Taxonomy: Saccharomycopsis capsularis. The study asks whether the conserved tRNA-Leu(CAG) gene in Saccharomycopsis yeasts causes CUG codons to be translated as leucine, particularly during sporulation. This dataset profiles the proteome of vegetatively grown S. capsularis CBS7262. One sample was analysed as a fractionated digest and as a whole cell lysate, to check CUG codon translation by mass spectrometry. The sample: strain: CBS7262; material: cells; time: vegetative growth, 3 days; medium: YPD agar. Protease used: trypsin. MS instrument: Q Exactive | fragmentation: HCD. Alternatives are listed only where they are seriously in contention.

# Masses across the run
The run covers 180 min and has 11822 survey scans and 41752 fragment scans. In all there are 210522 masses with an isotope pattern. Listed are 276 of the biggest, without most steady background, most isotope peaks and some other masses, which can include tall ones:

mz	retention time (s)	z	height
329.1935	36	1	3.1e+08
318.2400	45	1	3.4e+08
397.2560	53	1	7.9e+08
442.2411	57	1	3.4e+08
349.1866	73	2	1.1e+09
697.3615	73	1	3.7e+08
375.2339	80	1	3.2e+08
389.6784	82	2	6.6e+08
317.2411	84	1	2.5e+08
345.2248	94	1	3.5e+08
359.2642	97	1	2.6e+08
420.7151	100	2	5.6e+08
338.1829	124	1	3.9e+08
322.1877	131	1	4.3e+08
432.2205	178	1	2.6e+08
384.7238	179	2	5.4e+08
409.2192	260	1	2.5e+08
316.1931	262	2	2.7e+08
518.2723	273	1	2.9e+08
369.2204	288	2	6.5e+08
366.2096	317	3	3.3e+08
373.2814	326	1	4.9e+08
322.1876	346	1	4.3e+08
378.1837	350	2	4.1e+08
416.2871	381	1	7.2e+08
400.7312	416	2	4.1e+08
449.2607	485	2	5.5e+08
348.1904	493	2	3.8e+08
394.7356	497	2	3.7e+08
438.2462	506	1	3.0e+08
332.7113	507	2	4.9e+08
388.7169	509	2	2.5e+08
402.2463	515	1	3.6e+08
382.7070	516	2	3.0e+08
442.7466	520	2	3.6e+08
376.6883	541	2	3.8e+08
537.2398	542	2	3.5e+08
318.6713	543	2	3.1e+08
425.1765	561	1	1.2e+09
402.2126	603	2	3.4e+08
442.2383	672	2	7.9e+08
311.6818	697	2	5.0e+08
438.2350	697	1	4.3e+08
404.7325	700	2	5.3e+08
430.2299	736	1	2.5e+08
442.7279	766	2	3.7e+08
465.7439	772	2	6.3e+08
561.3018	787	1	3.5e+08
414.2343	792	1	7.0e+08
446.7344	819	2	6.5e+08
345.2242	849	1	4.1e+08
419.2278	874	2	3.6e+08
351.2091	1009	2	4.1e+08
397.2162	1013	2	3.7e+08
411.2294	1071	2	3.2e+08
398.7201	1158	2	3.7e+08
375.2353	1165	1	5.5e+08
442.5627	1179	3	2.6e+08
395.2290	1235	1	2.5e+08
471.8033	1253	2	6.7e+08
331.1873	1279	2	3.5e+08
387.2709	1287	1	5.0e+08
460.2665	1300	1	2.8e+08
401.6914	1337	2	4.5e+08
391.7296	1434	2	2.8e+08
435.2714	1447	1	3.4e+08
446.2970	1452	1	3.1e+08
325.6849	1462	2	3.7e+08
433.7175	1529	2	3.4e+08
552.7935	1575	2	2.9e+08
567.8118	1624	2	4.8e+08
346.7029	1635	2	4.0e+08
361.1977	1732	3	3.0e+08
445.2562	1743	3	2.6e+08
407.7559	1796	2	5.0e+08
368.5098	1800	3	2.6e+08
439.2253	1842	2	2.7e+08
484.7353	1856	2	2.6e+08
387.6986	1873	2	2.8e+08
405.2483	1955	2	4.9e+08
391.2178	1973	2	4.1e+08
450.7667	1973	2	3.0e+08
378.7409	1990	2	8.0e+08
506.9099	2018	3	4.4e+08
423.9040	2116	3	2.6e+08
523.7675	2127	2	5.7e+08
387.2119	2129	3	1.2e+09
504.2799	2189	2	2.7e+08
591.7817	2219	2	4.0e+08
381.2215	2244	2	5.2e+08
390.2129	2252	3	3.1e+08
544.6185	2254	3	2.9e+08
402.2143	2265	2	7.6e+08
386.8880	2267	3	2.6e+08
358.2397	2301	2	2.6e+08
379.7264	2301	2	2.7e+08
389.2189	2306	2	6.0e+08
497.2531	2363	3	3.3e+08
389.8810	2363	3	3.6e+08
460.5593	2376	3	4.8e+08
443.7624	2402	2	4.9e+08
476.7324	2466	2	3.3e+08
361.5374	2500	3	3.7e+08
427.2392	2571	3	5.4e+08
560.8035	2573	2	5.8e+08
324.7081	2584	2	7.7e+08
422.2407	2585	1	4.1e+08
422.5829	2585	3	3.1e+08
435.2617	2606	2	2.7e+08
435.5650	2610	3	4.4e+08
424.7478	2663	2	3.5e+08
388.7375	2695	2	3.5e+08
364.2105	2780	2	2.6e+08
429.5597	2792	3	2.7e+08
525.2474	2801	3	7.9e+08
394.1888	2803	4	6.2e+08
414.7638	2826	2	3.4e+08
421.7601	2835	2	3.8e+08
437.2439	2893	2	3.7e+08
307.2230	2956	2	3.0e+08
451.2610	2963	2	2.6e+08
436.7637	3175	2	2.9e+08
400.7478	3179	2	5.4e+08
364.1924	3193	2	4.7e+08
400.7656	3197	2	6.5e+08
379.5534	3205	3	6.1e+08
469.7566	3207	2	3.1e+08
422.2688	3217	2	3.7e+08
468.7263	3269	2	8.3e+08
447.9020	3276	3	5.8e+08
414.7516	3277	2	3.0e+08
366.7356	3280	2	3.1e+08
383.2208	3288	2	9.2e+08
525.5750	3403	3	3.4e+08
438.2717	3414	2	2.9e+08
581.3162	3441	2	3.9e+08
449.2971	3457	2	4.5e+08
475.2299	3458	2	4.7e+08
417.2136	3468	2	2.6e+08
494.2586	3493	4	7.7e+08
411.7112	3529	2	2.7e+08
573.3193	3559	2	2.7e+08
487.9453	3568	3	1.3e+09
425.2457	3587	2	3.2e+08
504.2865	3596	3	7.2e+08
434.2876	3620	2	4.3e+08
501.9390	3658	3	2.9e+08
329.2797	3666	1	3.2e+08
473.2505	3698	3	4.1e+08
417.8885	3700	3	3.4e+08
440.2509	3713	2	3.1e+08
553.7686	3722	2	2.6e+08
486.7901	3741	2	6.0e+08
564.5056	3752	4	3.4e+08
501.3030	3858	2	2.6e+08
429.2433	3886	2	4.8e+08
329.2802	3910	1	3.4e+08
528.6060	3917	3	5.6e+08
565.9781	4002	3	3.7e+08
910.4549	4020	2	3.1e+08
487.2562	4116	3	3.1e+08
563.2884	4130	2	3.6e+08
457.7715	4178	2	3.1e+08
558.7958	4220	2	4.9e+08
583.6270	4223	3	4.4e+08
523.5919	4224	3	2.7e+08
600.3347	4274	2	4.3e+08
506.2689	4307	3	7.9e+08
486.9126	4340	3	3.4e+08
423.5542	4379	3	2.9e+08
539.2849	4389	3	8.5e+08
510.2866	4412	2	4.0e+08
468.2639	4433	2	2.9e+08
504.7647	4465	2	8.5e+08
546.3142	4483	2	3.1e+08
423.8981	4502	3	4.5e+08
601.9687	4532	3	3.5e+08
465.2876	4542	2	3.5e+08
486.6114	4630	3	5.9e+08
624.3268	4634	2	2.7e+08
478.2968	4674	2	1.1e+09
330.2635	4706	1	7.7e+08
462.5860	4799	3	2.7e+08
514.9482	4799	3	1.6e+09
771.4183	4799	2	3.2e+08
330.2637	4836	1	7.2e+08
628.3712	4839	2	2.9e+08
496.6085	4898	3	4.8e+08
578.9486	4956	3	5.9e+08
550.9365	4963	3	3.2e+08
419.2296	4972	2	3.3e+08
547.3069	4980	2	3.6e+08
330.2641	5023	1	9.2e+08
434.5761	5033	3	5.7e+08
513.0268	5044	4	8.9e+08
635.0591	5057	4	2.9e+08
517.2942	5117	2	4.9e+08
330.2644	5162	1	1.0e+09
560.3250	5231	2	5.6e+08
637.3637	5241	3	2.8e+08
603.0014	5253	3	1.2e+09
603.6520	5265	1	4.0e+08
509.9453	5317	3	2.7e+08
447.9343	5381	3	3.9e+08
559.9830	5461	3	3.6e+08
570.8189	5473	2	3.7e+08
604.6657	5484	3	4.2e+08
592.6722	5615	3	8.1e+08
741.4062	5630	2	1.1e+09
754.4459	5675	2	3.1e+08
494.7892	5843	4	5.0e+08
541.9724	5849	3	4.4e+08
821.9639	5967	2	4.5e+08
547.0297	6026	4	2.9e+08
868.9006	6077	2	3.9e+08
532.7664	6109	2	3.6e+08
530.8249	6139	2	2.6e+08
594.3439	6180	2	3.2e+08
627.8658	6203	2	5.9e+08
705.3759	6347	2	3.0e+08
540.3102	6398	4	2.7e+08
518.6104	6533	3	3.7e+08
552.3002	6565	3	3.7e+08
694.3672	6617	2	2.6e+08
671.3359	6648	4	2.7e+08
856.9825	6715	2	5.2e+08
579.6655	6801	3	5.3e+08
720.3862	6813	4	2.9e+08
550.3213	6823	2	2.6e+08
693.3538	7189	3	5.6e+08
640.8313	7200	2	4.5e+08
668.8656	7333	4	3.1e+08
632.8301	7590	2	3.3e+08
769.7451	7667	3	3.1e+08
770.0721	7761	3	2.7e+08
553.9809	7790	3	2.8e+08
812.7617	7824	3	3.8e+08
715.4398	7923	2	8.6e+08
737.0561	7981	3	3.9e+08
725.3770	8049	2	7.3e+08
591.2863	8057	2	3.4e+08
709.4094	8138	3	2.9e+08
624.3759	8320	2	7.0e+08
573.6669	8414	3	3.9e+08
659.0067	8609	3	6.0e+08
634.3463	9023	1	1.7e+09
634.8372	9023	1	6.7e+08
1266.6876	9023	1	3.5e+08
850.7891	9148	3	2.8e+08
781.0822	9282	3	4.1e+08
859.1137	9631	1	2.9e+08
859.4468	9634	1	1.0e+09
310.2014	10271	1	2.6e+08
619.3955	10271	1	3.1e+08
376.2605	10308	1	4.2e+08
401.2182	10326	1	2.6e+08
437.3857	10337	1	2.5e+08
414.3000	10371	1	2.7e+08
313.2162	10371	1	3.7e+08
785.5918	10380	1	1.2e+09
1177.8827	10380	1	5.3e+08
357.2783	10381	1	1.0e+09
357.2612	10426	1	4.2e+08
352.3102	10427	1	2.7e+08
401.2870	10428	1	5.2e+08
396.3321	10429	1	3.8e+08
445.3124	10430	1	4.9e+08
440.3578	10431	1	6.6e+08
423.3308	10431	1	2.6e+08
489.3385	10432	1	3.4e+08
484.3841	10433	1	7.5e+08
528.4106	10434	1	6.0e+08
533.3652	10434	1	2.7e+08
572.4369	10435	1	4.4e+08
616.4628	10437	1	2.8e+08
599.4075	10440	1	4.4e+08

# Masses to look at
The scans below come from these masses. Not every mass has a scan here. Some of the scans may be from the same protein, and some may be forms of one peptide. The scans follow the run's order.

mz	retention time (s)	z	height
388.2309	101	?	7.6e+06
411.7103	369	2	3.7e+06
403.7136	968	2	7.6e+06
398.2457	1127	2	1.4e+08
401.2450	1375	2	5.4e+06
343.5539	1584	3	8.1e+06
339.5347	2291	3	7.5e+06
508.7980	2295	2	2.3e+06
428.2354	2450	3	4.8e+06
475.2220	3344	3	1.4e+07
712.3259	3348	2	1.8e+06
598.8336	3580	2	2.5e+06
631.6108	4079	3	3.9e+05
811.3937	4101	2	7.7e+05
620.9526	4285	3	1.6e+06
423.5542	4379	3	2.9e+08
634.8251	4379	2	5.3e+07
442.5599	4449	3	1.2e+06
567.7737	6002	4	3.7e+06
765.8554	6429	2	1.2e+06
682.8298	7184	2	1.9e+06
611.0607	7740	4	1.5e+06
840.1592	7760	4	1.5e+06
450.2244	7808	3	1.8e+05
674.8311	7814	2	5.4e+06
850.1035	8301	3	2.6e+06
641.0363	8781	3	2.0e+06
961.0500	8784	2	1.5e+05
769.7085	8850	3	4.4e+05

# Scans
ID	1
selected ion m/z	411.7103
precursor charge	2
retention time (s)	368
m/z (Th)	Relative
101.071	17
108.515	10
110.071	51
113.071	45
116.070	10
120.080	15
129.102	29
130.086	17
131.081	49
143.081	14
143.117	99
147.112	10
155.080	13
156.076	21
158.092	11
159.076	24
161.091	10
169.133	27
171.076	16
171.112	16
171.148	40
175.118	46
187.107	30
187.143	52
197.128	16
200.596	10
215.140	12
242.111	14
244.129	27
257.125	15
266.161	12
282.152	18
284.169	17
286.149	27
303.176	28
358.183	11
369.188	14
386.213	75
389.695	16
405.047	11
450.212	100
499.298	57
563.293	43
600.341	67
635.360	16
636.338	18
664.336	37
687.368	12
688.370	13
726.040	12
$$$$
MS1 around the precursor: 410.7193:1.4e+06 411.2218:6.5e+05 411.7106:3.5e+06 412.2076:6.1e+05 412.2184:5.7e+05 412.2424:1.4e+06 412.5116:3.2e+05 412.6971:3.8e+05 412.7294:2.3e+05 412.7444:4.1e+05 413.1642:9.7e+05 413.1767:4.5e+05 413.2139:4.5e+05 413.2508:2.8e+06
Suggested sequence: ASTIM[+15.9949]QR
Est. probability: 98%
Ions assigned: 450.212 y(3), 386.213 y(3)-64, 600.341 y(5)-64, 499.298 y(4)-64, 131.081 a(2), 175.118 y(1), 563.293 y(4), 664.336 y(5), 303.176 y(2), 286.149 y(2)-17, 159.076 b(2), 282.152 y(4)^2, 101.071 immonium Q, 242.111 b(3)-18, 158.092 y(1)-17

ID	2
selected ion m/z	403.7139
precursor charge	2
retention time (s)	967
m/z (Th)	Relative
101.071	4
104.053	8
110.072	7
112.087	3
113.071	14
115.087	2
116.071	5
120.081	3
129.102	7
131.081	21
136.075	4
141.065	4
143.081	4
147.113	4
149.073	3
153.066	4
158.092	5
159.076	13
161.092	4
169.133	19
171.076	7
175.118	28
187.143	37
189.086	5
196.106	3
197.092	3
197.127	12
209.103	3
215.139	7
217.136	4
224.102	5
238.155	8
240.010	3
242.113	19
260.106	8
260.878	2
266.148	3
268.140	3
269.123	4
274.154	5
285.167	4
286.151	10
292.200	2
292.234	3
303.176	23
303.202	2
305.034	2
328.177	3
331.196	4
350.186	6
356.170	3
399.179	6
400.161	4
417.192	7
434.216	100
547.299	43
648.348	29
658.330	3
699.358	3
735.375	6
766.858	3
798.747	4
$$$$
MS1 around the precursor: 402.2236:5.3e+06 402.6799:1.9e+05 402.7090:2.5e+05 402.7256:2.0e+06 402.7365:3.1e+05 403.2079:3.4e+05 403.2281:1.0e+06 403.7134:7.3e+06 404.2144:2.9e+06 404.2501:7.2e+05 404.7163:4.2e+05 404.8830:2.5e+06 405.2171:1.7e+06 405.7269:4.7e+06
Compared with scan 1, this peptide measures about 15.99 Da lighter. Shared peaks include that scan's b(2), y(1) and y(2). Shifted by that mass, divided by the ion's charge: that scan's y(3) to 434.216, y(4) to 547.299, y(4)^2 to 274.154, y(5) to 648.348.
Suggested sequence: ASTIMQR
Est. probability: 99%
Ions assigned: 434.216 y(3), 547.299 y(4), 187.143 TI-28 internal, 648.348 y(5), 175.118 y(1), 303.176 y(2), 131.081 a(2), 242.113 b(3)-18, 159.076 b(2), 197.127 TI-18 internal, 286.151 y(2)-17, 260.106 MQ internal, 104.053 immonium M, 171.076 ST-18 internal, 417.192 y(3)-17, 215.139 TI internal, 735.375 y(6), 274.154 y(4)^2, 189.086 ST internal, 158.092 y(1)-17, 161.092 ST-28 internal, 141.065 b(2)-18, 101.071 immonium Q, 285.167 y(2)-18, 112.087 immonium R-17

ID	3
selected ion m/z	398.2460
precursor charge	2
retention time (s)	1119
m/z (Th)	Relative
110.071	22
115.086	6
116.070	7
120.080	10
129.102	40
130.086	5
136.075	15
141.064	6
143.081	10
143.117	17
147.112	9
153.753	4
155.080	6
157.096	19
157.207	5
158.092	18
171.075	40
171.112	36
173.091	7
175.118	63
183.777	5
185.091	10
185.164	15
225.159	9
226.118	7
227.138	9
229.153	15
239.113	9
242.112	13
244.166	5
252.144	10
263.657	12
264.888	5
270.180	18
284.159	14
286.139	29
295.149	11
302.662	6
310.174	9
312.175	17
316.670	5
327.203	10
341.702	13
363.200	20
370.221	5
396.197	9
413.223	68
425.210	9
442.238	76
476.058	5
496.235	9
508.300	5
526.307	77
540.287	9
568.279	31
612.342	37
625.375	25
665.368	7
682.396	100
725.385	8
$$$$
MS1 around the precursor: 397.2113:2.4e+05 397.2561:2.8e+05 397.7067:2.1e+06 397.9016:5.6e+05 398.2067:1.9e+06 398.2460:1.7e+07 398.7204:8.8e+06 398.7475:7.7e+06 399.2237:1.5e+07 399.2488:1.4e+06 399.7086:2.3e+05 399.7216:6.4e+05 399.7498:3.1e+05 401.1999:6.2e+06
Suggested sequence: IGVITHR
Est. probability: 99%
Ions assigned: 682.396 y(6), 526.307 y(4), 413.223 y(3), 175.118 y(1), 129.102 GV-28 internal, 171.112 b(2), 625.375 y(5), 110.071 immonium H, 157.096 GV internal, 270.180 b(3), 158.092 y(1)-17, 143.117 a(2), 312.175 y(2), 341.702 y(6)^2, 263.657 y(4)^2, 295.149 y(2)-17, 396.197 y(3)-17, 239.113 TH internal, 665.368 y(6)-17, 508.300 y(4)-18

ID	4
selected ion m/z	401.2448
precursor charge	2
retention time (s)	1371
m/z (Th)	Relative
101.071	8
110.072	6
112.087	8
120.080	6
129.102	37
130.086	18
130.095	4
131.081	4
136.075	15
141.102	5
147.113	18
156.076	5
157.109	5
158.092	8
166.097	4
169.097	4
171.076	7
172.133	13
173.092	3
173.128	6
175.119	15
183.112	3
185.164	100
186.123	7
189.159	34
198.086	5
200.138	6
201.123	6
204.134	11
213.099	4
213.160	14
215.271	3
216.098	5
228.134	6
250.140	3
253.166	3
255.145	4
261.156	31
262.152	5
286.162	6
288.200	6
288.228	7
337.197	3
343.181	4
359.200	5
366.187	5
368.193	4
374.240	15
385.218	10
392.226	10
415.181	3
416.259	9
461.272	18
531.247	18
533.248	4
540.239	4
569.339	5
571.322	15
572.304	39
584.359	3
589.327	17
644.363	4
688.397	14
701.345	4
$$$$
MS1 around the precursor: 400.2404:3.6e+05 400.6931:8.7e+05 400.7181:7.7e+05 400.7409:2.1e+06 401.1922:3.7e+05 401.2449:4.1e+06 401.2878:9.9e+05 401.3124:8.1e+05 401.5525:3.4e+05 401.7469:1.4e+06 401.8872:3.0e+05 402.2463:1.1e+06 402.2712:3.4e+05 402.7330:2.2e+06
Suggested sequence: LVQSLGGK
Est. probability: 99%
Ions assigned: 185.164 a(2), 572.304 y(6)-17, 129.102 y(1)-18, 261.156 y(3), 130.086 y(1)-17, 461.272 y(5), 147.113 y(1), 589.327 y(6), 571.322 y(6)-18, 374.240 y(4), 688.397 y(7), 213.160 b(2), 204.134 y(2), 101.071 immonium Q, 186.123 y(2)-18, 286.162 y(6)-18^2, 200.138 VQ-28 internal, 228.134 VQ internal, 173.128 SL-28 internal, 201.123 SL internal, 198.086 QS-18 internal, 216.098 QS internal, 183.112 SL-18 internal

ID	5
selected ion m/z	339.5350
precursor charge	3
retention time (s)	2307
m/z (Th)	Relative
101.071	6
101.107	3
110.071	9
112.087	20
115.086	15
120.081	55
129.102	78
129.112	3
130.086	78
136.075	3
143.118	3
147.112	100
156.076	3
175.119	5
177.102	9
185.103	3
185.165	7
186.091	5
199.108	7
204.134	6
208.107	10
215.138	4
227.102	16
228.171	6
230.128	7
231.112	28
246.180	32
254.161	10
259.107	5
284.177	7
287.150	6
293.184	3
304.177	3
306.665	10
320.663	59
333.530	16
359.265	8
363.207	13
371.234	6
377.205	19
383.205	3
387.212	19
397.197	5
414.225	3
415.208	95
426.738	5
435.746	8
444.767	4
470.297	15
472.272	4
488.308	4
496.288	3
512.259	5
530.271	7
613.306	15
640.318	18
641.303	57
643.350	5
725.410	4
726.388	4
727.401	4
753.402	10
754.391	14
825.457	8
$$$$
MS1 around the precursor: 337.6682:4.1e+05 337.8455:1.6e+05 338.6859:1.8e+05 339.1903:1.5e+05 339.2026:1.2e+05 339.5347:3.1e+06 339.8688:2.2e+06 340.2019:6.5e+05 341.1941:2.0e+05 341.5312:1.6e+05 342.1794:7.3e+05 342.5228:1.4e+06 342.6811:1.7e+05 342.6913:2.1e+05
Suggested sequence: QFRPEIVK
Est. probability: 99%
Ions assigned: 147.112 y(1), 415.208 b(3)-17, 130.086 y(1)-17, 129.102 y(1)-18, 320.663 b(5)-18^2, 641.303 b(5)-17, 120.081 immonium F, 246.180 y(2), 112.087 immonium R-17, 377.205 b(6)-18^2, 640.318 b(5)-18, 333.530 precursor-18^3, 227.102 PE internal, 470.297 y(4)-18, 754.391 b(6)-17, 208.107 b(3)-17^2, 753.402 b(6)-18, 254.161 RP internal, 359.265 y(3), 435.746 b(7)^2, 530.271 FRPE internal, 199.108 PE-28 internal, 284.177 y(5)-18^2, 101.071 a(1), 228.171 y(2)-18, 371.234 y(6)^2, 512.259 b(4)-17, 426.738 b(7)-18^2, 259.107 b(2)-17, 444.767 y(7)^2, 488.308 y(4), 101.107 immonium K, 129.112 immonium R, 293.184 y(5)^2, 383.205 RPE internal, 496.288 RPEI internal, 304.177 FR internal, 414.225 b(3)-18

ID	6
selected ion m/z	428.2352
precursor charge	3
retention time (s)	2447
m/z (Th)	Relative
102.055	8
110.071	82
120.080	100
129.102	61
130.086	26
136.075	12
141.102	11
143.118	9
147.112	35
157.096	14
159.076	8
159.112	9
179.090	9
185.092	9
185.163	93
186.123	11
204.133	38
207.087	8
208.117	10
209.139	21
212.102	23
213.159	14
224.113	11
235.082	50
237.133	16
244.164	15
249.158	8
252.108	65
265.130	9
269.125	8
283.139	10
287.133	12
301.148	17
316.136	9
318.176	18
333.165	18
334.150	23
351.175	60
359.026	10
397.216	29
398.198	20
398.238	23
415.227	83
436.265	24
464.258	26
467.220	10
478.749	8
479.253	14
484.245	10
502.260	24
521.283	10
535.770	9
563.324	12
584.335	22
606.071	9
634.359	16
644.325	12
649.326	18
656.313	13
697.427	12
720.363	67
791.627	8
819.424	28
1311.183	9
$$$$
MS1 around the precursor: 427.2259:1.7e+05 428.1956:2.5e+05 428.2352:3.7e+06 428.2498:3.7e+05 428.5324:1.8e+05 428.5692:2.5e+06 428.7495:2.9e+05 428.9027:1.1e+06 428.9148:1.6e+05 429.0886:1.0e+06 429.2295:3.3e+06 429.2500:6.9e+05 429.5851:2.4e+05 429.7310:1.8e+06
Suggested sequence: LVNHVAFSPNGK
Est. probability: 99%
Ions assigned: 120.080 immonium F, 185.163 a(2), 415.227 y(4), 110.071 immonium H, 720.363 y(7), 252.108 NH internal, 129.102 y(1)-18, 351.175 VNH internal, 204.133 y(2), 147.112 y(1), 397.216 y(4)-18, 819.424 y(8), 130.086 y(1)-17, 464.258 b(4), 436.265 a(4), 502.260 y(5), 212.102 PN internal, 209.139 HV-28 internal, 398.198 y(4)-17, 318.176 y(3), 649.326 y(6), 301.148 y(3)-17, 237.133 HV internal, 634.359 b(6), 157.096 SP-28 internal, 213.159 b(2), 563.324 b(5), 186.123 y(2)-18, 224.113 NH-28 internal, 484.245 y(5)-18, 208.117 y(4)^2, 185.092 SP internal, 535.770 y(10)^2, 478.749 y(9)^2, 269.125 PNG internal

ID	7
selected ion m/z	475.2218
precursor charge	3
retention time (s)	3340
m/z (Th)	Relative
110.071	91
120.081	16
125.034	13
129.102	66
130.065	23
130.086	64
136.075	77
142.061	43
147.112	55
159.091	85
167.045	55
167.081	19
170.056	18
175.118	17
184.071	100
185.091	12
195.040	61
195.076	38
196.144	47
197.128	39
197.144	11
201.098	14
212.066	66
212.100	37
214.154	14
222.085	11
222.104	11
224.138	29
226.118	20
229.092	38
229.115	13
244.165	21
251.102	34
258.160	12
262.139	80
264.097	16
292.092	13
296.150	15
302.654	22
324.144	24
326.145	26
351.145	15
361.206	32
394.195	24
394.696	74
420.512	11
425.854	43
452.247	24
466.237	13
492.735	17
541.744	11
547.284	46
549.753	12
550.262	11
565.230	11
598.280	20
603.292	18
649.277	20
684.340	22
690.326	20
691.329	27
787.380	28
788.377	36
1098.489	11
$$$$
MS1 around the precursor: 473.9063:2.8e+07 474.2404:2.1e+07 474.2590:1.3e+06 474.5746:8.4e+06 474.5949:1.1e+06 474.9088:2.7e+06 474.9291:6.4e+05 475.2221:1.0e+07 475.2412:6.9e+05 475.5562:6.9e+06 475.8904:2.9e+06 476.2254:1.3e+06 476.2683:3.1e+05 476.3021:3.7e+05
Suggested sequence: NNPNNWHWVDK
Est. probability: 99%
Ions assigned: 110.071 immonium H, 159.091 immonium W, 262.139 y(2), 212.066 b(2)-17, 129.102 y(1)-18, 130.086 y(1)-17, 147.112 y(1), 547.284 y(4), 229.092 b(2), 361.206 y(3), 326.145 b(3), 684.340 y(5), 598.280 y(9)^2, 649.277 PNNWH internal, 492.735 y(7)^2, 201.098 a(2), 549.753 y(8)^2

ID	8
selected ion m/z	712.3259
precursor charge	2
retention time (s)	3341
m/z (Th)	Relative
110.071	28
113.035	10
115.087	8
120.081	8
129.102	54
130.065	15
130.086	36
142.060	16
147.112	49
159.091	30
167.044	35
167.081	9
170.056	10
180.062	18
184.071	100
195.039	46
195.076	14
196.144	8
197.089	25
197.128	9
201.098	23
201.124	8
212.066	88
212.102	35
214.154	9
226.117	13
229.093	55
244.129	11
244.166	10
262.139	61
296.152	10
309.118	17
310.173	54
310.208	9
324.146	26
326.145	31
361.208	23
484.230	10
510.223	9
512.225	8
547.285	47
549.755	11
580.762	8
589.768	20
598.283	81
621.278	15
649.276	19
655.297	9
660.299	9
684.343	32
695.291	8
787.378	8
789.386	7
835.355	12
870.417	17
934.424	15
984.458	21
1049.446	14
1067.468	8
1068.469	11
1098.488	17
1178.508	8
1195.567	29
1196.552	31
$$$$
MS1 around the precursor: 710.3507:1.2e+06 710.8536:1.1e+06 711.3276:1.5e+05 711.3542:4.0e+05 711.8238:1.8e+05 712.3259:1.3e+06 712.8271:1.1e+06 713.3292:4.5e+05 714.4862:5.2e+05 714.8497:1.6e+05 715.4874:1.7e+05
Same neutral mass as scan 7, in a different charge state and at about the same time. The peaks in common include that scan's b(3), y(1), y(2), y(3), y(4), y(5), y(8)^2 and y(9)^2.
Suggested sequence: NNPNNWHWVDK
Est. probability: 99%
Ions assigned: 212.066 b(2)-17, 598.283 y(9)^2, 262.139 y(2), 229.093 b(2), 129.102 y(1)-18, 147.112 y(1), 547.285 y(4), 130.086 y(1)-17, 212.102 NP internal, 684.343 y(5), 326.145 b(3), 159.091 immonium W, 1195.567 y(9), 110.071 immonium H, 324.146 WH internal, 361.208 y(3), 201.098 a(2), 984.458 y(7), 589.768 y(9)-17^2, 309.118 b(3)-17, 870.417 y(6), 835.355 PNNWHW internal, 549.755 y(8)^2, 244.129 y(2)-18, 296.152 WH-28 internal, 655.297 y(10)^2, 510.223 WHW internal, 512.225 PNNW internal

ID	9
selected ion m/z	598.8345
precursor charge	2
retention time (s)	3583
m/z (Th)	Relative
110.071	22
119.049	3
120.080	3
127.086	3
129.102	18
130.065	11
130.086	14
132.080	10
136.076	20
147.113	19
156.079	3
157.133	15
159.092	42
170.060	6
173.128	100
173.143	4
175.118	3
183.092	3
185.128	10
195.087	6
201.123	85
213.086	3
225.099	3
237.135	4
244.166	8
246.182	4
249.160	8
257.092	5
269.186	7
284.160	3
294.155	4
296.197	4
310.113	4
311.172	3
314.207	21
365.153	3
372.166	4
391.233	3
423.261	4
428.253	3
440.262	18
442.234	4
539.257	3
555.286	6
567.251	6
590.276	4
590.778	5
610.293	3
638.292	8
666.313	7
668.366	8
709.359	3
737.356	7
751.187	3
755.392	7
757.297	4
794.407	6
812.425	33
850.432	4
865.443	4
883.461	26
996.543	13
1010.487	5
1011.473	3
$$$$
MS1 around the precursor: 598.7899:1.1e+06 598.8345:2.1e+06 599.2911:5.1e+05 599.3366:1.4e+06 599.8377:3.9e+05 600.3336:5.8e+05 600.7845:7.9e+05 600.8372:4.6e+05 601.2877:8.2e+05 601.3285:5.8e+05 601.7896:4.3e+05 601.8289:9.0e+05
Suggested sequence: SLLAGSLDGHVK
Est. probability: 99%
Ions assigned: 173.128 a(2), 201.123 b(2), 812.425 y(8), 883.461 y(9), 110.071 immonium H, 314.207 b(3), 147.113 y(1), 440.262 y(4), 129.102 y(1)-18, 157.133 LA-28 internal, 130.086 y(1)-17, 996.543 y(10), 185.128 LA internal, 668.366 y(6), 555.286 y(5), 794.407 y(8)-18, 195.087 GH internal, 294.155 GHV internal, 246.182 y(2), 237.135 HV internal, 865.443 y(9)-18, 442.234 y(9)^2, 310.113 DGH internal, 296.197 b(3)-18

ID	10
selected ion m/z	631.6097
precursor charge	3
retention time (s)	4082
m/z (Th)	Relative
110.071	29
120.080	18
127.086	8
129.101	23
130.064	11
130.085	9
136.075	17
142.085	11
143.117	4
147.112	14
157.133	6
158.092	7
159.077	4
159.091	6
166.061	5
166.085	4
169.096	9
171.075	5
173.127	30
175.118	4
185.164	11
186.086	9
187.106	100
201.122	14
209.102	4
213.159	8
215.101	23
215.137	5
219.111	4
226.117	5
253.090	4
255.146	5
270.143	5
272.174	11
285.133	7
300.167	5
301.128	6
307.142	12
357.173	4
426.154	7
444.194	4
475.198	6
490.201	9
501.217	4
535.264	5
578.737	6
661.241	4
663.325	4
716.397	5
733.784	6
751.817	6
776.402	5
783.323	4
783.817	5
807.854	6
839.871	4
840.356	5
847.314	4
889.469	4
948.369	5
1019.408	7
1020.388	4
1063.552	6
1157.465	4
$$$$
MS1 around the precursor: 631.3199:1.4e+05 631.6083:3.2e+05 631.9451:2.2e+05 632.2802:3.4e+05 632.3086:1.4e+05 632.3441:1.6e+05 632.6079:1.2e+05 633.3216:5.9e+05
Suggested sequence: DVLVM[+15.9949]YHATWC[+57.0215]GHC[+57.0215]K
Est. probability: 99%
Ions assigned: 187.106 a(2), 110.071 immonium H, 215.101 b(2), 129.101 y(1)-18, 136.075 immonium Y, 147.112 y(1), 307.142 y(2), 185.164 VL-28 internal, 130.085 y(1)-17, 213.159 VL internal, 1019.408 y(8), 578.737 y(9)^2, 159.091 immonium W, 733.784 y(11)^2, 301.128 YH internal, 948.369 y(7), 501.217 y(4), 847.314 y(6), 444.194 y(3), 209.102 HA internal, 839.871 y(13)^2, 661.241 y(5), 783.323 y(12)^2

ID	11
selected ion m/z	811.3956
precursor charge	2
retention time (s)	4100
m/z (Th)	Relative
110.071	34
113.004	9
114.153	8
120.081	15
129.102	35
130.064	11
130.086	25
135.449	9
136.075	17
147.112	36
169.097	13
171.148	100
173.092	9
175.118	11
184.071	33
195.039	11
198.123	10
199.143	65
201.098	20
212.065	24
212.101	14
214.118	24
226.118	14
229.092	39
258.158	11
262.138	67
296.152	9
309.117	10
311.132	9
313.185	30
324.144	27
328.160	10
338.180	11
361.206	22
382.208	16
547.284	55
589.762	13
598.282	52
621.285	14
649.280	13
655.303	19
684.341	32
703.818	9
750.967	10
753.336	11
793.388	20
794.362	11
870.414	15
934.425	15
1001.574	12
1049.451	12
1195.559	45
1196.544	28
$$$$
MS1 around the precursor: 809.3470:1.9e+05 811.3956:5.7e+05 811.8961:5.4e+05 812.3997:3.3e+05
Compared with scan 7, the neutral mass is about 198.13 Da heavier. Recurring here: that scan's y(1), y(2), y(3), y(4), y(5) and y(9)^2.
Suggested sequence: VVNNPNNWHWVDK
Est. probability: 99%
Ions assigned: 171.148 a(2), 262.138 y(2), 199.143 b(2), 547.284 y(4), 598.282 y(9)^2, 1195.559 y(9), 229.092 NN internal, 147.112 y(1), 129.102 y(1)-18, 110.071 immonium H, 684.341 y(5), 313.185 b(3), 324.144 WH internal, 130.086 y(1)-17, 214.118 VN internal, 361.206 y(3), 201.098 NN-28 internal, 655.303 y(10)^2, 870.414 y(6), 212.101 NP internal, 649.280 PNNWH internal, 328.160 VNN internal

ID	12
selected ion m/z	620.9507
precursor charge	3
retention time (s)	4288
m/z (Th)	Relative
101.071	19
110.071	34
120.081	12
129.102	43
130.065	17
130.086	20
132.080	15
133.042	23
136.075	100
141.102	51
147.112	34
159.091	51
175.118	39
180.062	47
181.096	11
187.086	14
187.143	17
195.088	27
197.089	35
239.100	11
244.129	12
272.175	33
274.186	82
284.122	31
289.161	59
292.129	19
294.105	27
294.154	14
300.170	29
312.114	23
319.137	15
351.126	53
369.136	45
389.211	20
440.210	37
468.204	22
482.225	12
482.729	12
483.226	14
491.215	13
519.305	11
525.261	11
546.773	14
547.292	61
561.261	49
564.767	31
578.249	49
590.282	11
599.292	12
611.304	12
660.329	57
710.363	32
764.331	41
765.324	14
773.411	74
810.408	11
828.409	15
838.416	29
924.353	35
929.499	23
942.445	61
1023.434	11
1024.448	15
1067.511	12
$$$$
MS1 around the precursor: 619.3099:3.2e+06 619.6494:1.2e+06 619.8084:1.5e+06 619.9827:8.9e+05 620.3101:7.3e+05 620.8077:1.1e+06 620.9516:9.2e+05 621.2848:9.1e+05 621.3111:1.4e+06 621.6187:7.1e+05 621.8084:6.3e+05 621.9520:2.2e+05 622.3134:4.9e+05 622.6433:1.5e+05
Suggested sequence: GHVGPVYQVC[+57.0215]WSSDNR
Est. probability: 99%
Ions assigned: 136.075 immonium Y, 547.292 b(6), 289.161 y(2), 159.091 immonium W, 578.249 y(5), 764.331 y(6), 175.118 y(1), 924.353 y(7), 110.071 immonium H, 710.363 b(7), 838.416 b(8), 195.088 b(2), 133.042 immonium C(cam), 101.071 immonium Q, 294.154 b(3), 491.215 y(4), 1023.434 y(8), 519.305 a(6)

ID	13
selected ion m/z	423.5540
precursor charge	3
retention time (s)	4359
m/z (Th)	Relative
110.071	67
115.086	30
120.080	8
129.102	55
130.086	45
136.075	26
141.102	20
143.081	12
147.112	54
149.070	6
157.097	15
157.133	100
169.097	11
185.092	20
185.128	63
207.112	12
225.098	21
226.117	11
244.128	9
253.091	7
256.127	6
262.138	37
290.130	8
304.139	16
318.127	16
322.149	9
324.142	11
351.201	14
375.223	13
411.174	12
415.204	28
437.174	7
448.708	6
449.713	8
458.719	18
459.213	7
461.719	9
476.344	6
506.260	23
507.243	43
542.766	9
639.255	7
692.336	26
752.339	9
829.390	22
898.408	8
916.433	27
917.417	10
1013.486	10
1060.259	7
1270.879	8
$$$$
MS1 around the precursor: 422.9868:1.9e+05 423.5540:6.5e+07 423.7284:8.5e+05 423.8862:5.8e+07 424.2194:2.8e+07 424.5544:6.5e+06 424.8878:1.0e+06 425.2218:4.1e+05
Suggested sequence: LAAPSHWMLDK
Est. probability: 99%
Ions assigned: 157.133 a(2), 110.071 immonium H, 185.128 b(2), 129.102 y(1)-18, 147.112 y(1), 130.086 y(1)-17, 507.243 y(8)^2, 262.138 y(2), 115.086 AA-28 internal, 415.204 y(6)^2, 916.433 y(7), 692.336 y(5), 506.260 y(4), 829.390 y(6), 225.098 SH internal, 185.092 PS internal, 141.102 AP-28 internal, 458.719 y(7)^2, 304.139 PSH-18 internal, 318.127 WM internal, 157.097 PS-28 internal, 375.223 y(3), 411.174 SHW internal, 143.081 AA internal, 324.142 HW internal, 169.097 AP internal, 1013.486 y(8), 542.766 y(9)^2, 322.149 PSH internal, 244.128 y(2)-18, 290.130 WM-28 internal, 898.408 y(7)-18, 449.713 y(7)-18^2, 256.127 APS internal

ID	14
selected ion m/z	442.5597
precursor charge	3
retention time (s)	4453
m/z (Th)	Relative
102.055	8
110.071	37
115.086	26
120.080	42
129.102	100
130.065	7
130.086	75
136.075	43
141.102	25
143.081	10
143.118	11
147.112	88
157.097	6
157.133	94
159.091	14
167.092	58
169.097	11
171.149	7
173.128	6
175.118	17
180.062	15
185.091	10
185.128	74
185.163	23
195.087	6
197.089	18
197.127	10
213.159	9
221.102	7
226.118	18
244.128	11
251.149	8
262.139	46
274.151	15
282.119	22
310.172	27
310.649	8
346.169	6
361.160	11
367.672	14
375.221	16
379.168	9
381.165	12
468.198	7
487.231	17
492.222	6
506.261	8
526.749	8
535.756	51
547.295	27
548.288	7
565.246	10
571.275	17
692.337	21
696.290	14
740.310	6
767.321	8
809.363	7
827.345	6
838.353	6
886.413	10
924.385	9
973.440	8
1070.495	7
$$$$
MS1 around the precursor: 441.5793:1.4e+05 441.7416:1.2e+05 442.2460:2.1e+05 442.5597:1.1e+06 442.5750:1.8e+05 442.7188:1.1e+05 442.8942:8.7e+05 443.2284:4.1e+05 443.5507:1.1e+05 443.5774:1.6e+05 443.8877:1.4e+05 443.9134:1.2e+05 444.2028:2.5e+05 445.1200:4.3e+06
Compared with scan 13, the neutral mass is about 57.02 Da heavier. Shared peaks include that scan's b(2), y(1), y(2), y(3), y(4) and y(5). Shifted by that mass, divided by the ion's charge: that scan's y(6) to 886.413, y(7) to 973.440, y(7)^2 to 487.231, y(8) to 1070.495, y(8)^2 to 535.756.
Suggested sequence: LAAPSH[+57.0215]WMLDK
Est. probability: 90%
Ions assigned: 129.102 y(1)-18, 157.133 a(2), 147.112 y(1), 130.086 y(1)-17, 185.128 b(2), 535.756 y(8)^2, 262.139 y(2), 110.071 immonium H, 115.086 AA-28 internal, 141.102 AP-28 internal, 282.119 SH[+57.0215] internal, 692.337 y(5), 487.231 y(7)^2, 571.275 y(9)^2, 375.221 y(3), 696.290 PSH[+57.0215]WM internal, 159.091 immonium W, 381.165 H[+57.0215]W internal, 244.128 y(2)-18, 361.160 PSH[+57.0215]-18 internal, 169.097 AP internal, 185.091 PS internal, 565.246 PSH[+57.0215]W internal, 886.413 y(6), 143.081 AA internal, 379.168 PSH[+57.0215] internal, 526.749 y(8)-18^2, 506.261 y(4), 973.440 y(7), 1070.495 y(8), 468.198 SH[+57.0215]W internal, 157.097 PS-28 internal

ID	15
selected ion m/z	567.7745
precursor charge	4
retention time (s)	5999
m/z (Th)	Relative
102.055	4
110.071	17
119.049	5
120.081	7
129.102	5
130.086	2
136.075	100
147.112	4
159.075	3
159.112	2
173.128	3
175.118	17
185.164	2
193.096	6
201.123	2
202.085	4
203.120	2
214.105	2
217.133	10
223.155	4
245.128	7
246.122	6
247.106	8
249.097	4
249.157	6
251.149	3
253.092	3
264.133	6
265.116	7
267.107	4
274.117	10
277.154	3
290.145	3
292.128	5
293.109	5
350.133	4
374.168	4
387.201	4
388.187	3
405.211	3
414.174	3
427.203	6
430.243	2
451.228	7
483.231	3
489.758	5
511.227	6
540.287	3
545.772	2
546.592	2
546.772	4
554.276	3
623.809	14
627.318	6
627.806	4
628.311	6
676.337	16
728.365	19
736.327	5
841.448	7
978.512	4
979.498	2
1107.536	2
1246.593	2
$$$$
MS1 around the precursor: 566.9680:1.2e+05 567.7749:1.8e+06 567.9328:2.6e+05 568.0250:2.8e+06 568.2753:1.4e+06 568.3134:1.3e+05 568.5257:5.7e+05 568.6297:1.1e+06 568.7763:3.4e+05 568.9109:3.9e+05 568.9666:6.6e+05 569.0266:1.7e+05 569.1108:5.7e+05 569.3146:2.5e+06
Suggested sequence: QYIYEGYPFEHITSIHDR
Est. probability: 99%
Ions assigned: 136.075 immonium Y, 728.365 y(6), 110.071 immonium H, 175.118 y(1), 676.337 y(11)^2, 217.133 PF-28 internal, 274.117 b(2)-18, 451.228 y(11)^3, 120.081 immonium F, 265.116 YE-28 internal, 841.448 y(7), 245.128 PF internal, 511.227 PFEH internal, 264.133 a(2), 249.157 YI-28 internal, 627.318 y(5), 427.203 y(3), 736.327 b(6)-18, 489.758 y(8)^2, 292.128 b(2), 293.109 YE internal, 387.201 b(3)-18, 978.512 y(8), 102.055 immonium E, 350.133 YEG internal, 374.168 PFE internal, 249.097 EH-18 internal, 223.155 HI-28 internal, 267.107 EH internal, 627.806 y(10)^2, 173.128 SI-28 internal, 251.149 HI internal, 405.211 b(3), 290.145 y(2), 540.287 y(4), 277.154 YI internal, 253.092 HD internal, 388.187 b(3)-17, 414.174 FEH internal, 554.276 y(9)^2, 214.105 y(3)^2, 201.123 SI internal

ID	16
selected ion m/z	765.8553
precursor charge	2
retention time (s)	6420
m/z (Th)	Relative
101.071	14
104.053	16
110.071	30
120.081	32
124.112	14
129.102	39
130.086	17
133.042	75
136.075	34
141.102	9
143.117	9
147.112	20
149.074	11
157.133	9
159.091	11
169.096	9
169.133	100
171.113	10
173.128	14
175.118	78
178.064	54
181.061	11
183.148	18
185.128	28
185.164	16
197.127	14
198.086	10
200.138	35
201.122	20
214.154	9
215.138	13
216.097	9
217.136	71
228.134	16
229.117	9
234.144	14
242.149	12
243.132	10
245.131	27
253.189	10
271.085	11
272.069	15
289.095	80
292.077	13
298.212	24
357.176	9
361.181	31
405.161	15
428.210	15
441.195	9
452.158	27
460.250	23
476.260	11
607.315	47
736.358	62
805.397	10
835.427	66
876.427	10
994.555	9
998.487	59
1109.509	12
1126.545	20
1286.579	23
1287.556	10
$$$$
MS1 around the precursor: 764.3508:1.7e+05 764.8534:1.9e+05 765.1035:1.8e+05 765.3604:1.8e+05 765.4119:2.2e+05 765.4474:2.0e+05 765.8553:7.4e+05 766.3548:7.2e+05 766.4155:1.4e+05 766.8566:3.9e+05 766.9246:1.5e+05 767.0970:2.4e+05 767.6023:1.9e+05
Suggested sequence: LMC[+57.0215]QYVEFVADR
Est. probability: 99%
Ions assigned: 175.118 y(1), 133.042 immonium C(cam), 217.136 a(2), 835.427 y(7), 736.358 y(6), 998.487 y(8), 607.315 y(5), 136.075 immonium Y, 120.081 immonium F, 361.181 y(3), 245.131 b(2), 452.158 C[+57.0215]QY internal, 1286.579 y(10), 460.250 y(4), 1126.545 y(9), 104.053 immonium M, 405.161 b(3), 101.071 immonium Q, 1109.509 y(9)-17

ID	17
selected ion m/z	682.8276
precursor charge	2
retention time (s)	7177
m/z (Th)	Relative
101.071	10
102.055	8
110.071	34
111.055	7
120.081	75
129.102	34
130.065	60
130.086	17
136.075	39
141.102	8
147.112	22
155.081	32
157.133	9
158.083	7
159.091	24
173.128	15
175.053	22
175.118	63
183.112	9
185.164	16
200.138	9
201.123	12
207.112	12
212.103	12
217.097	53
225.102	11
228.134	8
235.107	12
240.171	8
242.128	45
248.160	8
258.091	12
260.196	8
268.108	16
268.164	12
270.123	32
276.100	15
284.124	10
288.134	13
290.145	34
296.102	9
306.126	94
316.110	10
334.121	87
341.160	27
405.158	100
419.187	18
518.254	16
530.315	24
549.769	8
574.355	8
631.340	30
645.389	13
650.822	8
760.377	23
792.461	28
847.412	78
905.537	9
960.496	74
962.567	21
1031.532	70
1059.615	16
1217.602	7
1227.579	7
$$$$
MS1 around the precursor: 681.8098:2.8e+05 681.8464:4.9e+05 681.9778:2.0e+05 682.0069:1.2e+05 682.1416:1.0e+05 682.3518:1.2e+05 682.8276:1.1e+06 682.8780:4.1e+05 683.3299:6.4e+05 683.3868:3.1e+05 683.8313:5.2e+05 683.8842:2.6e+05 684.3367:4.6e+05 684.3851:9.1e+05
Suggested sequence: M[+15.9949]WALSELVEDR
Est. probability: 99%
Ions assigned: 405.158 b(3), 306.126 a(2), 334.121 b(2), 960.496 y(8), 1031.532 y(9), 175.118 y(1), 290.145 y(2), 270.123 b(2)-64, 631.340 y(5), 341.160 b(3)-64, 159.091 immonium W, 760.377 y(6), 419.187 y(3), 518.254 y(4), 173.128 LS-28 internal, 201.123 LS internal, 316.110 b(2)-18, 183.112 LS-18 internal, 102.055 immonium E, 1217.602 y(10)

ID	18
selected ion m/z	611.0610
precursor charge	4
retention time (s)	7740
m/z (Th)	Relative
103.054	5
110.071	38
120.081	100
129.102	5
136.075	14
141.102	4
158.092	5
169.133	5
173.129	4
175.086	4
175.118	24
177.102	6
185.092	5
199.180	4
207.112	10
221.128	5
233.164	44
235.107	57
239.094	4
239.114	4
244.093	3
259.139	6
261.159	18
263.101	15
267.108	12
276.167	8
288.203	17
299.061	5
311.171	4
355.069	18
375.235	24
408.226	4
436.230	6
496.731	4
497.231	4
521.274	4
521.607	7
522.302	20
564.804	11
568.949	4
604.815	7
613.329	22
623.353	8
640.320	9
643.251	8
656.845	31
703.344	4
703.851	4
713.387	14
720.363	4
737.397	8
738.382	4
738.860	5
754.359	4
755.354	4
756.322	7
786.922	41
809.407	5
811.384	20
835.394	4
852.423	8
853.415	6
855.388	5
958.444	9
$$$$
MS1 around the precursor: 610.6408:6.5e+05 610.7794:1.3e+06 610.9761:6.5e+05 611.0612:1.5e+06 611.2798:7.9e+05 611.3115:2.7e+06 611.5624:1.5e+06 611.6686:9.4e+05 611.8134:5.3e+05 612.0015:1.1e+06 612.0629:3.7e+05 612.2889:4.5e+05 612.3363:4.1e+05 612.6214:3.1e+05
Suggested sequence: HEGGFDLVHIK[+57.0215]DALDNTFVTR
Est. probability: 65%
Also possible: something unlisted (35%)
Ions assigned: 120.081 immonium F, 110.071 immonium H, 175.118 y(1), 375.235 y(3), 522.302 y(4), 267.108 b(2), 276.167 y(2), 737.397 y(6), 643.251 b(6), 852.423 y(7), 623.353 y(5), 756.322 b(7), 259.139 y(2)-17, 855.388 b(8), 158.092 y(1)-17, 738.860 b(13)^2, 239.114 a(2), 835.394 y(7)-17, 720.363 y(6)-17, 497.231 b(9)^2 iso1, 703.851 b(12)^2 iso1, 703.344 b(12)^2, 496.731 b(9)^2, 568.949 b(15)^3, 244.093 EGG internal

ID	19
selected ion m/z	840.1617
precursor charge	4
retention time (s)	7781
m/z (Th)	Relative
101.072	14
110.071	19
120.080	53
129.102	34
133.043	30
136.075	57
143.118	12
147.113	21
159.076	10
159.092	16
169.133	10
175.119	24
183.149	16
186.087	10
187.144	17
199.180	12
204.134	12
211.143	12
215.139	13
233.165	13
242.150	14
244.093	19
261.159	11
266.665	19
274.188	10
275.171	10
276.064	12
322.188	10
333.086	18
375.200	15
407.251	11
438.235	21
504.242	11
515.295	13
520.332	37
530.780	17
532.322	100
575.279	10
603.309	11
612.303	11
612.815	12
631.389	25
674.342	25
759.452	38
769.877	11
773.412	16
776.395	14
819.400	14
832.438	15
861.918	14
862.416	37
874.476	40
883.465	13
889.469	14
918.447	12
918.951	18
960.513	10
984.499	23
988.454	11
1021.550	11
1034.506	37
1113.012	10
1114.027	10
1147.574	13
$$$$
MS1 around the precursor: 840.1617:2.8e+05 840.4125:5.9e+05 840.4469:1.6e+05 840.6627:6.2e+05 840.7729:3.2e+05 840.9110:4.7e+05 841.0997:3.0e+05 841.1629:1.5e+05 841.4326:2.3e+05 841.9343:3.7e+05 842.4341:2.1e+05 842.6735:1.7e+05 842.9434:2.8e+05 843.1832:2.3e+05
Suggested sequence: RLHLPGED[+14.0157]QYWQQGISAC[+57.0215]AVC[+57.0215]DGAVPIFR
Est. probability: 50%
Also possible: RLHLPGE[+14.0157]DQYWQQGISAC[+57.0215]AVC[+57.0215]DGAVPIFR (35%); something unlisted (15%)
Ions assigned (first sequence): 532.322 y(4), 136.075 immonium Y, 120.080 immonium F, 874.476 y(8), 759.452 y(7), 520.332 b(4), 1034.506 y(9), 133.043 immonium C(cam), 631.389 y(5), 175.119 y(1), 244.093 DGA internal, 266.665 y(4)^2, 110.071 immonium H, 333.086 C[+57.0215]DG internal, 918.951 b(15)^2 iso1, 530.780 b(9)^2, 183.149 LP-28 internal, 159.092 immonium W, 101.072 immonium Q, 861.918 b(14)^2, 515.295 y(4)-17, 233.165 IF-28 internal, 918.447 b(15)^2, 211.143 LP internal, 276.064 C[+57.0215]D internal, 603.309 b(10)-18^2, 261.159 IF internal, 612.303 b(10)^2, 407.251 b(3), 186.087 QG internal, 322.188 y(2), 159.076 SA internal, 1113.012 b(19)^2

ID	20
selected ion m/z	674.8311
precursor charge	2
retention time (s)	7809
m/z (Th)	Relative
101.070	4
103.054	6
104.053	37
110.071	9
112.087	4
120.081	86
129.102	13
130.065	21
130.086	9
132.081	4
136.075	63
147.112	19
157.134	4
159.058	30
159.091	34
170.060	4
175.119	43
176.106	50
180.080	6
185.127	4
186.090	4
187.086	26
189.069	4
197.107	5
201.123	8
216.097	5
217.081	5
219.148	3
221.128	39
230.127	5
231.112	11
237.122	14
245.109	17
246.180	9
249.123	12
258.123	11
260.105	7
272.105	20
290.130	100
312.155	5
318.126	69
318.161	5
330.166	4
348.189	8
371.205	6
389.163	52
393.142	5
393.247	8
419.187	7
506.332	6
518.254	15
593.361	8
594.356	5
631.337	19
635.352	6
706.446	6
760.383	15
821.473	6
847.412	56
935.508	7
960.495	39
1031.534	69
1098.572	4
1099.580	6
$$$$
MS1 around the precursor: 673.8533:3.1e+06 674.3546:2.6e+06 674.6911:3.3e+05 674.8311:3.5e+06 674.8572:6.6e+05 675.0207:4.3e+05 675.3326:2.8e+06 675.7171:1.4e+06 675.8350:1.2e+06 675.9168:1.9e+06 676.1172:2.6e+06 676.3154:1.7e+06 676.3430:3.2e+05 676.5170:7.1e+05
Compared with scan 17, the neutral mass is about 15.99 Da lighter. The peaks in common include that scan's y(1), y(3), y(4), y(5), y(6), y(8) and y(9). Shifted by that mass: scan 17's b(2) to 318.126, b(3) to 389.163.
Suggested sequence: MWALSELVEDR
Est. probability: 99%
Ions assigned: 290.130 a(2), 1031.534 y(9), 318.126 b(2), 847.412 y(7), 389.163 b(3), 175.119 y(1), 960.495 y(8), 104.053 immonium M, 159.091 immonium W, 631.337 y(5), 518.254 y(4), 760.383 y(6), 258.123 WA internal, 201.123 LS internal, 419.187 y(3), 371.205 WAL internal, 217.081 SE internal, 230.127 WA-28 internal, 312.155 LSE-18 internal, 330.166 LSE internal, 157.134 AL-28 internal, 112.087 immonium R-17, 185.127 AL internal

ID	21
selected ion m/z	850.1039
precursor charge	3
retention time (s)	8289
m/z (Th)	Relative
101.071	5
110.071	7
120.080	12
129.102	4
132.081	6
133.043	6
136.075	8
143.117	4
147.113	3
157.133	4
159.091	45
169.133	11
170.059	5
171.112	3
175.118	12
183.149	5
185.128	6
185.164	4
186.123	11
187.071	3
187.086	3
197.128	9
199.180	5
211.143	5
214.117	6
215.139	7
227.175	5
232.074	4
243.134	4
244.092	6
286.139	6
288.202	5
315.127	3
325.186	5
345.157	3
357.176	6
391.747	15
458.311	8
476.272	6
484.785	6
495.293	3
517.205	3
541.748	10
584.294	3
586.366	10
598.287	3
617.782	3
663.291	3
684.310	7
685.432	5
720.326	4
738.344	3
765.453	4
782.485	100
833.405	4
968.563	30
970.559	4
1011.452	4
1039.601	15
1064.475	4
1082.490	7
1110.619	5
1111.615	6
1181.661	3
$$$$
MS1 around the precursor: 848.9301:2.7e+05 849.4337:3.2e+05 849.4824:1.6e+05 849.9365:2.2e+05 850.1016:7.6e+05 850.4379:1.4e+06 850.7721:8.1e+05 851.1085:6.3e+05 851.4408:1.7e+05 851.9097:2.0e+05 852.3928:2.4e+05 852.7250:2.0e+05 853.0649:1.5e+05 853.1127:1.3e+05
Suggested sequence: EIEQHTIC[+57.0215]ALGDAAAWPVQGLIR
Est. probability: 99%
Ions assigned: 782.485 y(7), 159.091 immonium W, 968.563 y(8), 391.747 y(7)^2, 1039.601 y(9), 175.118 y(1), 169.133 PV-28 internal, 541.748 b(9)^2, 586.366 y(5), 197.128 PV internal, 458.311 y(4), 110.071 immonium H, 1082.490 b(9), 215.139 a(2), 684.310 b(12)^2, 133.043 immonium C(cam), 214.117 AAA internal, 185.128 AL internal, 286.139 LGD internal, 484.785 y(8)^2, 357.176 ALGD internal, 244.092 GDA internal, 476.272 y(8)-17^2, 685.432 y(6), 227.175 LI internal, 101.071 immonium Q, 325.186 PVQ internal, 288.202 y(2), 199.180 LI-28 internal, 232.074 C[+57.0215]A internal, 833.405 b(7)-18, 157.133 AL-28 internal, 1064.475 b(9)-18, 720.326 b(6)-18, 143.117 LG-28 internal, 243.134 b(2), 1011.452 b(8), 765.453 y(7)-17, 598.287 b(10)^2, 315.127 GDAA internal, 738.344 b(6), 345.157 IC[+57.0215]A internal, 171.112 LG internal, 187.071 DA internal, 495.293 PVQGL internal

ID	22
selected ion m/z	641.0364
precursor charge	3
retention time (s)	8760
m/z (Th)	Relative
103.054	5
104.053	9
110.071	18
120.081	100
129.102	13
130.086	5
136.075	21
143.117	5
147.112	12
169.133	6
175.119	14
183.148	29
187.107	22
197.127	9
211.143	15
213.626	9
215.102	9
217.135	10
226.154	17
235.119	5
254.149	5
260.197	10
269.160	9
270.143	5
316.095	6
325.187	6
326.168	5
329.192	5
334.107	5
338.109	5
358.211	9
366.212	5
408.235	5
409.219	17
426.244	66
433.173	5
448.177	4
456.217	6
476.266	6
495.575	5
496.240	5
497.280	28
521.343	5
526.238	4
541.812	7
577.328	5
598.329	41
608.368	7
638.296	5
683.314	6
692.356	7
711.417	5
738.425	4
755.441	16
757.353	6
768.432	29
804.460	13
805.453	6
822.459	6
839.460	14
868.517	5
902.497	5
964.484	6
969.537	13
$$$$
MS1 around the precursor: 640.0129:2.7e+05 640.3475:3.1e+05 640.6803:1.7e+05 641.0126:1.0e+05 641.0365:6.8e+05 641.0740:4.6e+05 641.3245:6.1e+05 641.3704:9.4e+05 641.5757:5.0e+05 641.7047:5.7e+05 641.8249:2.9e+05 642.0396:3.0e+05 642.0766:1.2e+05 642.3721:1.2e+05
Suggested sequence: DVPKPVVSFIAGLTAPPGR
Est. probability: 99%
Ions assigned: 120.081 immonium F, 426.244 y(4), 598.329 y(6), 768.432 y(8), 497.280 y(5), 187.107 a(2), 409.219 y(4)-17, 226.154 PK internal, 175.119 y(1), 839.460 y(9), 969.537 b(9), 804.460 b(8)-18, 215.102 b(2), 213.626 y(4)^2, 197.127 VP internal, 541.812 b(10)^2, 476.266 b(9)-18^2, 822.459 b(8), 805.453 b(8)-17, 169.133 VP-28 internal, 577.328 b(11)^2, 711.417 y(7), 408.235 y(4)-18, 521.343 PKPVV internal, 329.192 y(3), 270.143 TAP internal

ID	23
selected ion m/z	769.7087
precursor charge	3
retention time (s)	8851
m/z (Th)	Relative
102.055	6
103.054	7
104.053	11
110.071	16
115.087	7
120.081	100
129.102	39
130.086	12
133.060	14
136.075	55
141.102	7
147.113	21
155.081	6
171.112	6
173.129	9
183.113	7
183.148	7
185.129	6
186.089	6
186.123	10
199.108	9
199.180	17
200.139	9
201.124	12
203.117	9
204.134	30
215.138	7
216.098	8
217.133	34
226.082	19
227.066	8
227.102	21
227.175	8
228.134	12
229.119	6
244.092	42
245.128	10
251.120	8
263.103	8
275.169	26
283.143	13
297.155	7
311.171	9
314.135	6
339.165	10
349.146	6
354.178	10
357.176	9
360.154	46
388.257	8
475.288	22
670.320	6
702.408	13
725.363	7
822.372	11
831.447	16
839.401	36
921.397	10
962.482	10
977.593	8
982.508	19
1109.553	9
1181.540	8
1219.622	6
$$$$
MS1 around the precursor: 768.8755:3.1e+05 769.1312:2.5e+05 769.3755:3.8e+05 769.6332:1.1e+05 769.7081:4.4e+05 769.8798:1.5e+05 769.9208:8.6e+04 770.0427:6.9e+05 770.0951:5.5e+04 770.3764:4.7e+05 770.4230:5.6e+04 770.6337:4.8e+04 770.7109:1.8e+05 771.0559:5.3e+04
Suggested sequence: KFYNATNPFDFMENISLAGK
Est. probability: 99%
Ions assigned: 120.081 immonium F, 136.075 immonium Y, 360.154 PFD internal, 244.092 EN internal, 129.102 y(1)-18, 839.401 b(7), 217.133 PF-28 internal, 204.134 y(2), 275.169 y(3), 475.288 y(5), 147.113 y(1), 226.082 EN-18 internal, 831.447 y(8), 702.408 y(7), 201.124 IS internal, 130.086 y(1)-17, 228.134 NI internal, 822.372 b(7)-17, 104.053 immonium M, 354.178 b(6)-18^2, 339.165 ENI-18 internal, 962.482 y(9), 245.128 PF internal, 186.123 y(2)-18, 357.176 ENI internal, 1109.553 y(10), 173.129 IS-28 internal, 200.139 NI-28 internal, 216.098 TN internal, 263.103 FD internal, 388.257 y(4), 1181.540 b(10)-17, 183.113 IS-18 internal, 725.363 b(6), 349.146 YNA internal, 102.055 immonium E, 185.129 LA internal

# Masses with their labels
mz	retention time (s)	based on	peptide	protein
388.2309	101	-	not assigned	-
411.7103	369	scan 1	ASTIM[+15.9949]QR	Thioredoxin reductase (A0AAV5QR18)
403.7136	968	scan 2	ASTIMQR	Thioredoxin reductase (A0AAV5QR18)
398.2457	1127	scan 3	IGVITHR	40S ribosomal protein S4 (A0AAV5QIW6)
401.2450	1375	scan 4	LVQSLGGK	COPII subunit (A0AAV5QFY2)
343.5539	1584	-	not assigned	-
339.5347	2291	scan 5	QFRPEIVK	NADH dehydrogenase [ubiquinone] flavoprotein 1, mitochondrial (A0AAV5QQS4)
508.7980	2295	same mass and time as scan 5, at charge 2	QFRPEIVK	NADH dehydrogenase [ubiquinone] flavoprotein 1, mitochondrial (A0AAV5QQS4)
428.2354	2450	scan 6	LVNHVAFSPNGK	Rsa4 protein (A0AAV5QWM3)
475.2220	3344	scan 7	NNPNNWHWVDK	Aha1 protein (A0AAV5QRL6)
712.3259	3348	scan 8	NNPNNWHWVDK	Aha1 protein (A0AAV5QRL6)
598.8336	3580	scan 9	SLLAGSLDGHVK	SnoRNA-binding rRNA-processing protein (A0AAV5QFG2)
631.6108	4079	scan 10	DVLVM[+15.9949]YHATWC[+57.0215]GHC[+57.0215]K	Protein disulfide-isomerase (A0AAV5QJF6)
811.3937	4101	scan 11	VVNNPNNWHWVDK	Aha1 protein (A0AAV5QRL6)
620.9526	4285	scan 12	GHVGPVYQVC[+57.0215]WSSDNR	Rsa4 protein (A0AAV5QWM3)
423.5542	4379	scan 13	LAAPSHWMLDK	40S ribosomal protein S4 (A0AAV5QIW6)
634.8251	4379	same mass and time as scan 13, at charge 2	LAAPSHWMLDK	40S ribosomal protein S4 (A0AAV5QIW6)
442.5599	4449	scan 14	LAAPSH[+57.0215]WMLDK	40S ribosomal protein S4 (A0AAV5QIW6)
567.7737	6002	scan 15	QYIYEGYPFEHITSIHDR	Dck1 protein (A0AAV5QGG1)
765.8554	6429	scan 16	LMC[+57.0215]QYVEFVADR	Ribonucleotide-diphosphate reductase subunit (A0AAV5QWD0)
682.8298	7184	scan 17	M[+15.9949]WALSELVEDR	COPII subunit (A0AAV5QFY2)
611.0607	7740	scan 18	HEGGFDLVHIK[+57.0215]DALDNTFVTR (uncertain)	40S ribosomal protein S4 (A0AAV5QIW6), if the peptide is right
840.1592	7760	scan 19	RLHLPGED[+14.0157]QYWQQGISAC[+57.0215]AVC[+57.0215]DGAVPIFR (site uncertain)	Thioredoxin reductase (A0AAV5QR18)
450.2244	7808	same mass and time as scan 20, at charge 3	MWALSELVEDR	COPII subunit (A0AAV5QFY2)
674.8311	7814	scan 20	MWALSELVEDR	COPII subunit (A0AAV5QFY2)
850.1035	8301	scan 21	EIEQHTIC[+57.0215]ALGDAAAWPVQGLIR	NADH dehydrogenase [ubiquinone] flavoprotein 1, mitochondrial (A0AAV5QQS4)
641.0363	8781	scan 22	DVPKPVVSFIAGLTAPPGR	Succinate--CoA ligase [ADP-forming] subunit alpha, mitochondrial (A0AAV5QTI8)
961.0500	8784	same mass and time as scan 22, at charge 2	DVPKPVVSFIAGLTAPPGR	Succinate--CoA ligase [ADP-forming] subunit alpha, mitochondrial (A0AAV5QTI8)
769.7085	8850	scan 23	KFYNATNPFDFMENISLAGK	Ribonucleotide-diphosphate reductase subunit (A0AAV5QWD0)

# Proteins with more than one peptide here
- Scans 1, 2 and 19: 2 peptides of Thioredoxin reductase (DASC09_046930, A0AAV5QR18, Saccharomycopsis crataegensis). These scans cover residues 125-153 and 191-197 of its 319 residues.
- Scans 3, 13 and 14: 2 peptides of 40S ribosomal protein S4 (DASC09_021130, A0AAV5QIW6, Saccharomycopsis crataegensis). These scans cover residues 12-22 and 192-198 of its 263 residues. Scan 18 may belong here too.
- Scans 4, 17 and 20: 2 peptides of COPII subunit (DASC09_005790, A0AAV5QFY2, Saccharomycopsis crataegensis). These scans cover residues 470-477 and 934-944 of its 964 residues.
- Scans 5 and 21: 2 peptides of NADH dehydrogenase [ubiquinone] flavoprotein 1, mitochondrial (DASC09_044290, A0AAV5QQS4, Saccharomycopsis crataegensis). These scans cover residues 420-450 of its 488 residues.
- Scans 6 and 12: 2 peptides of Rsa4 protein (DASC09_061660, A0AAV5QWM3, Saccharomycopsis crataegensis). These scans cover residues 405-416 and 443-458 of its 516 residues.
- Scans 7, 8 and 11: 2 peptides of Aha1 protein (DASC09_048800, A0AAV5QRL6, Saccharomycopsis crataegensis). These scans cover residues 2-14 of its 336 residues.
- Scans 16 and 23: 2 peptides of Ribonucleotide-diphosphate reductase subunit (DASC09_062210, A0AAV5QWD0, Saccharomycopsis crataegensis). These scans cover residues 309-320 and 329-348 of its 381 residues.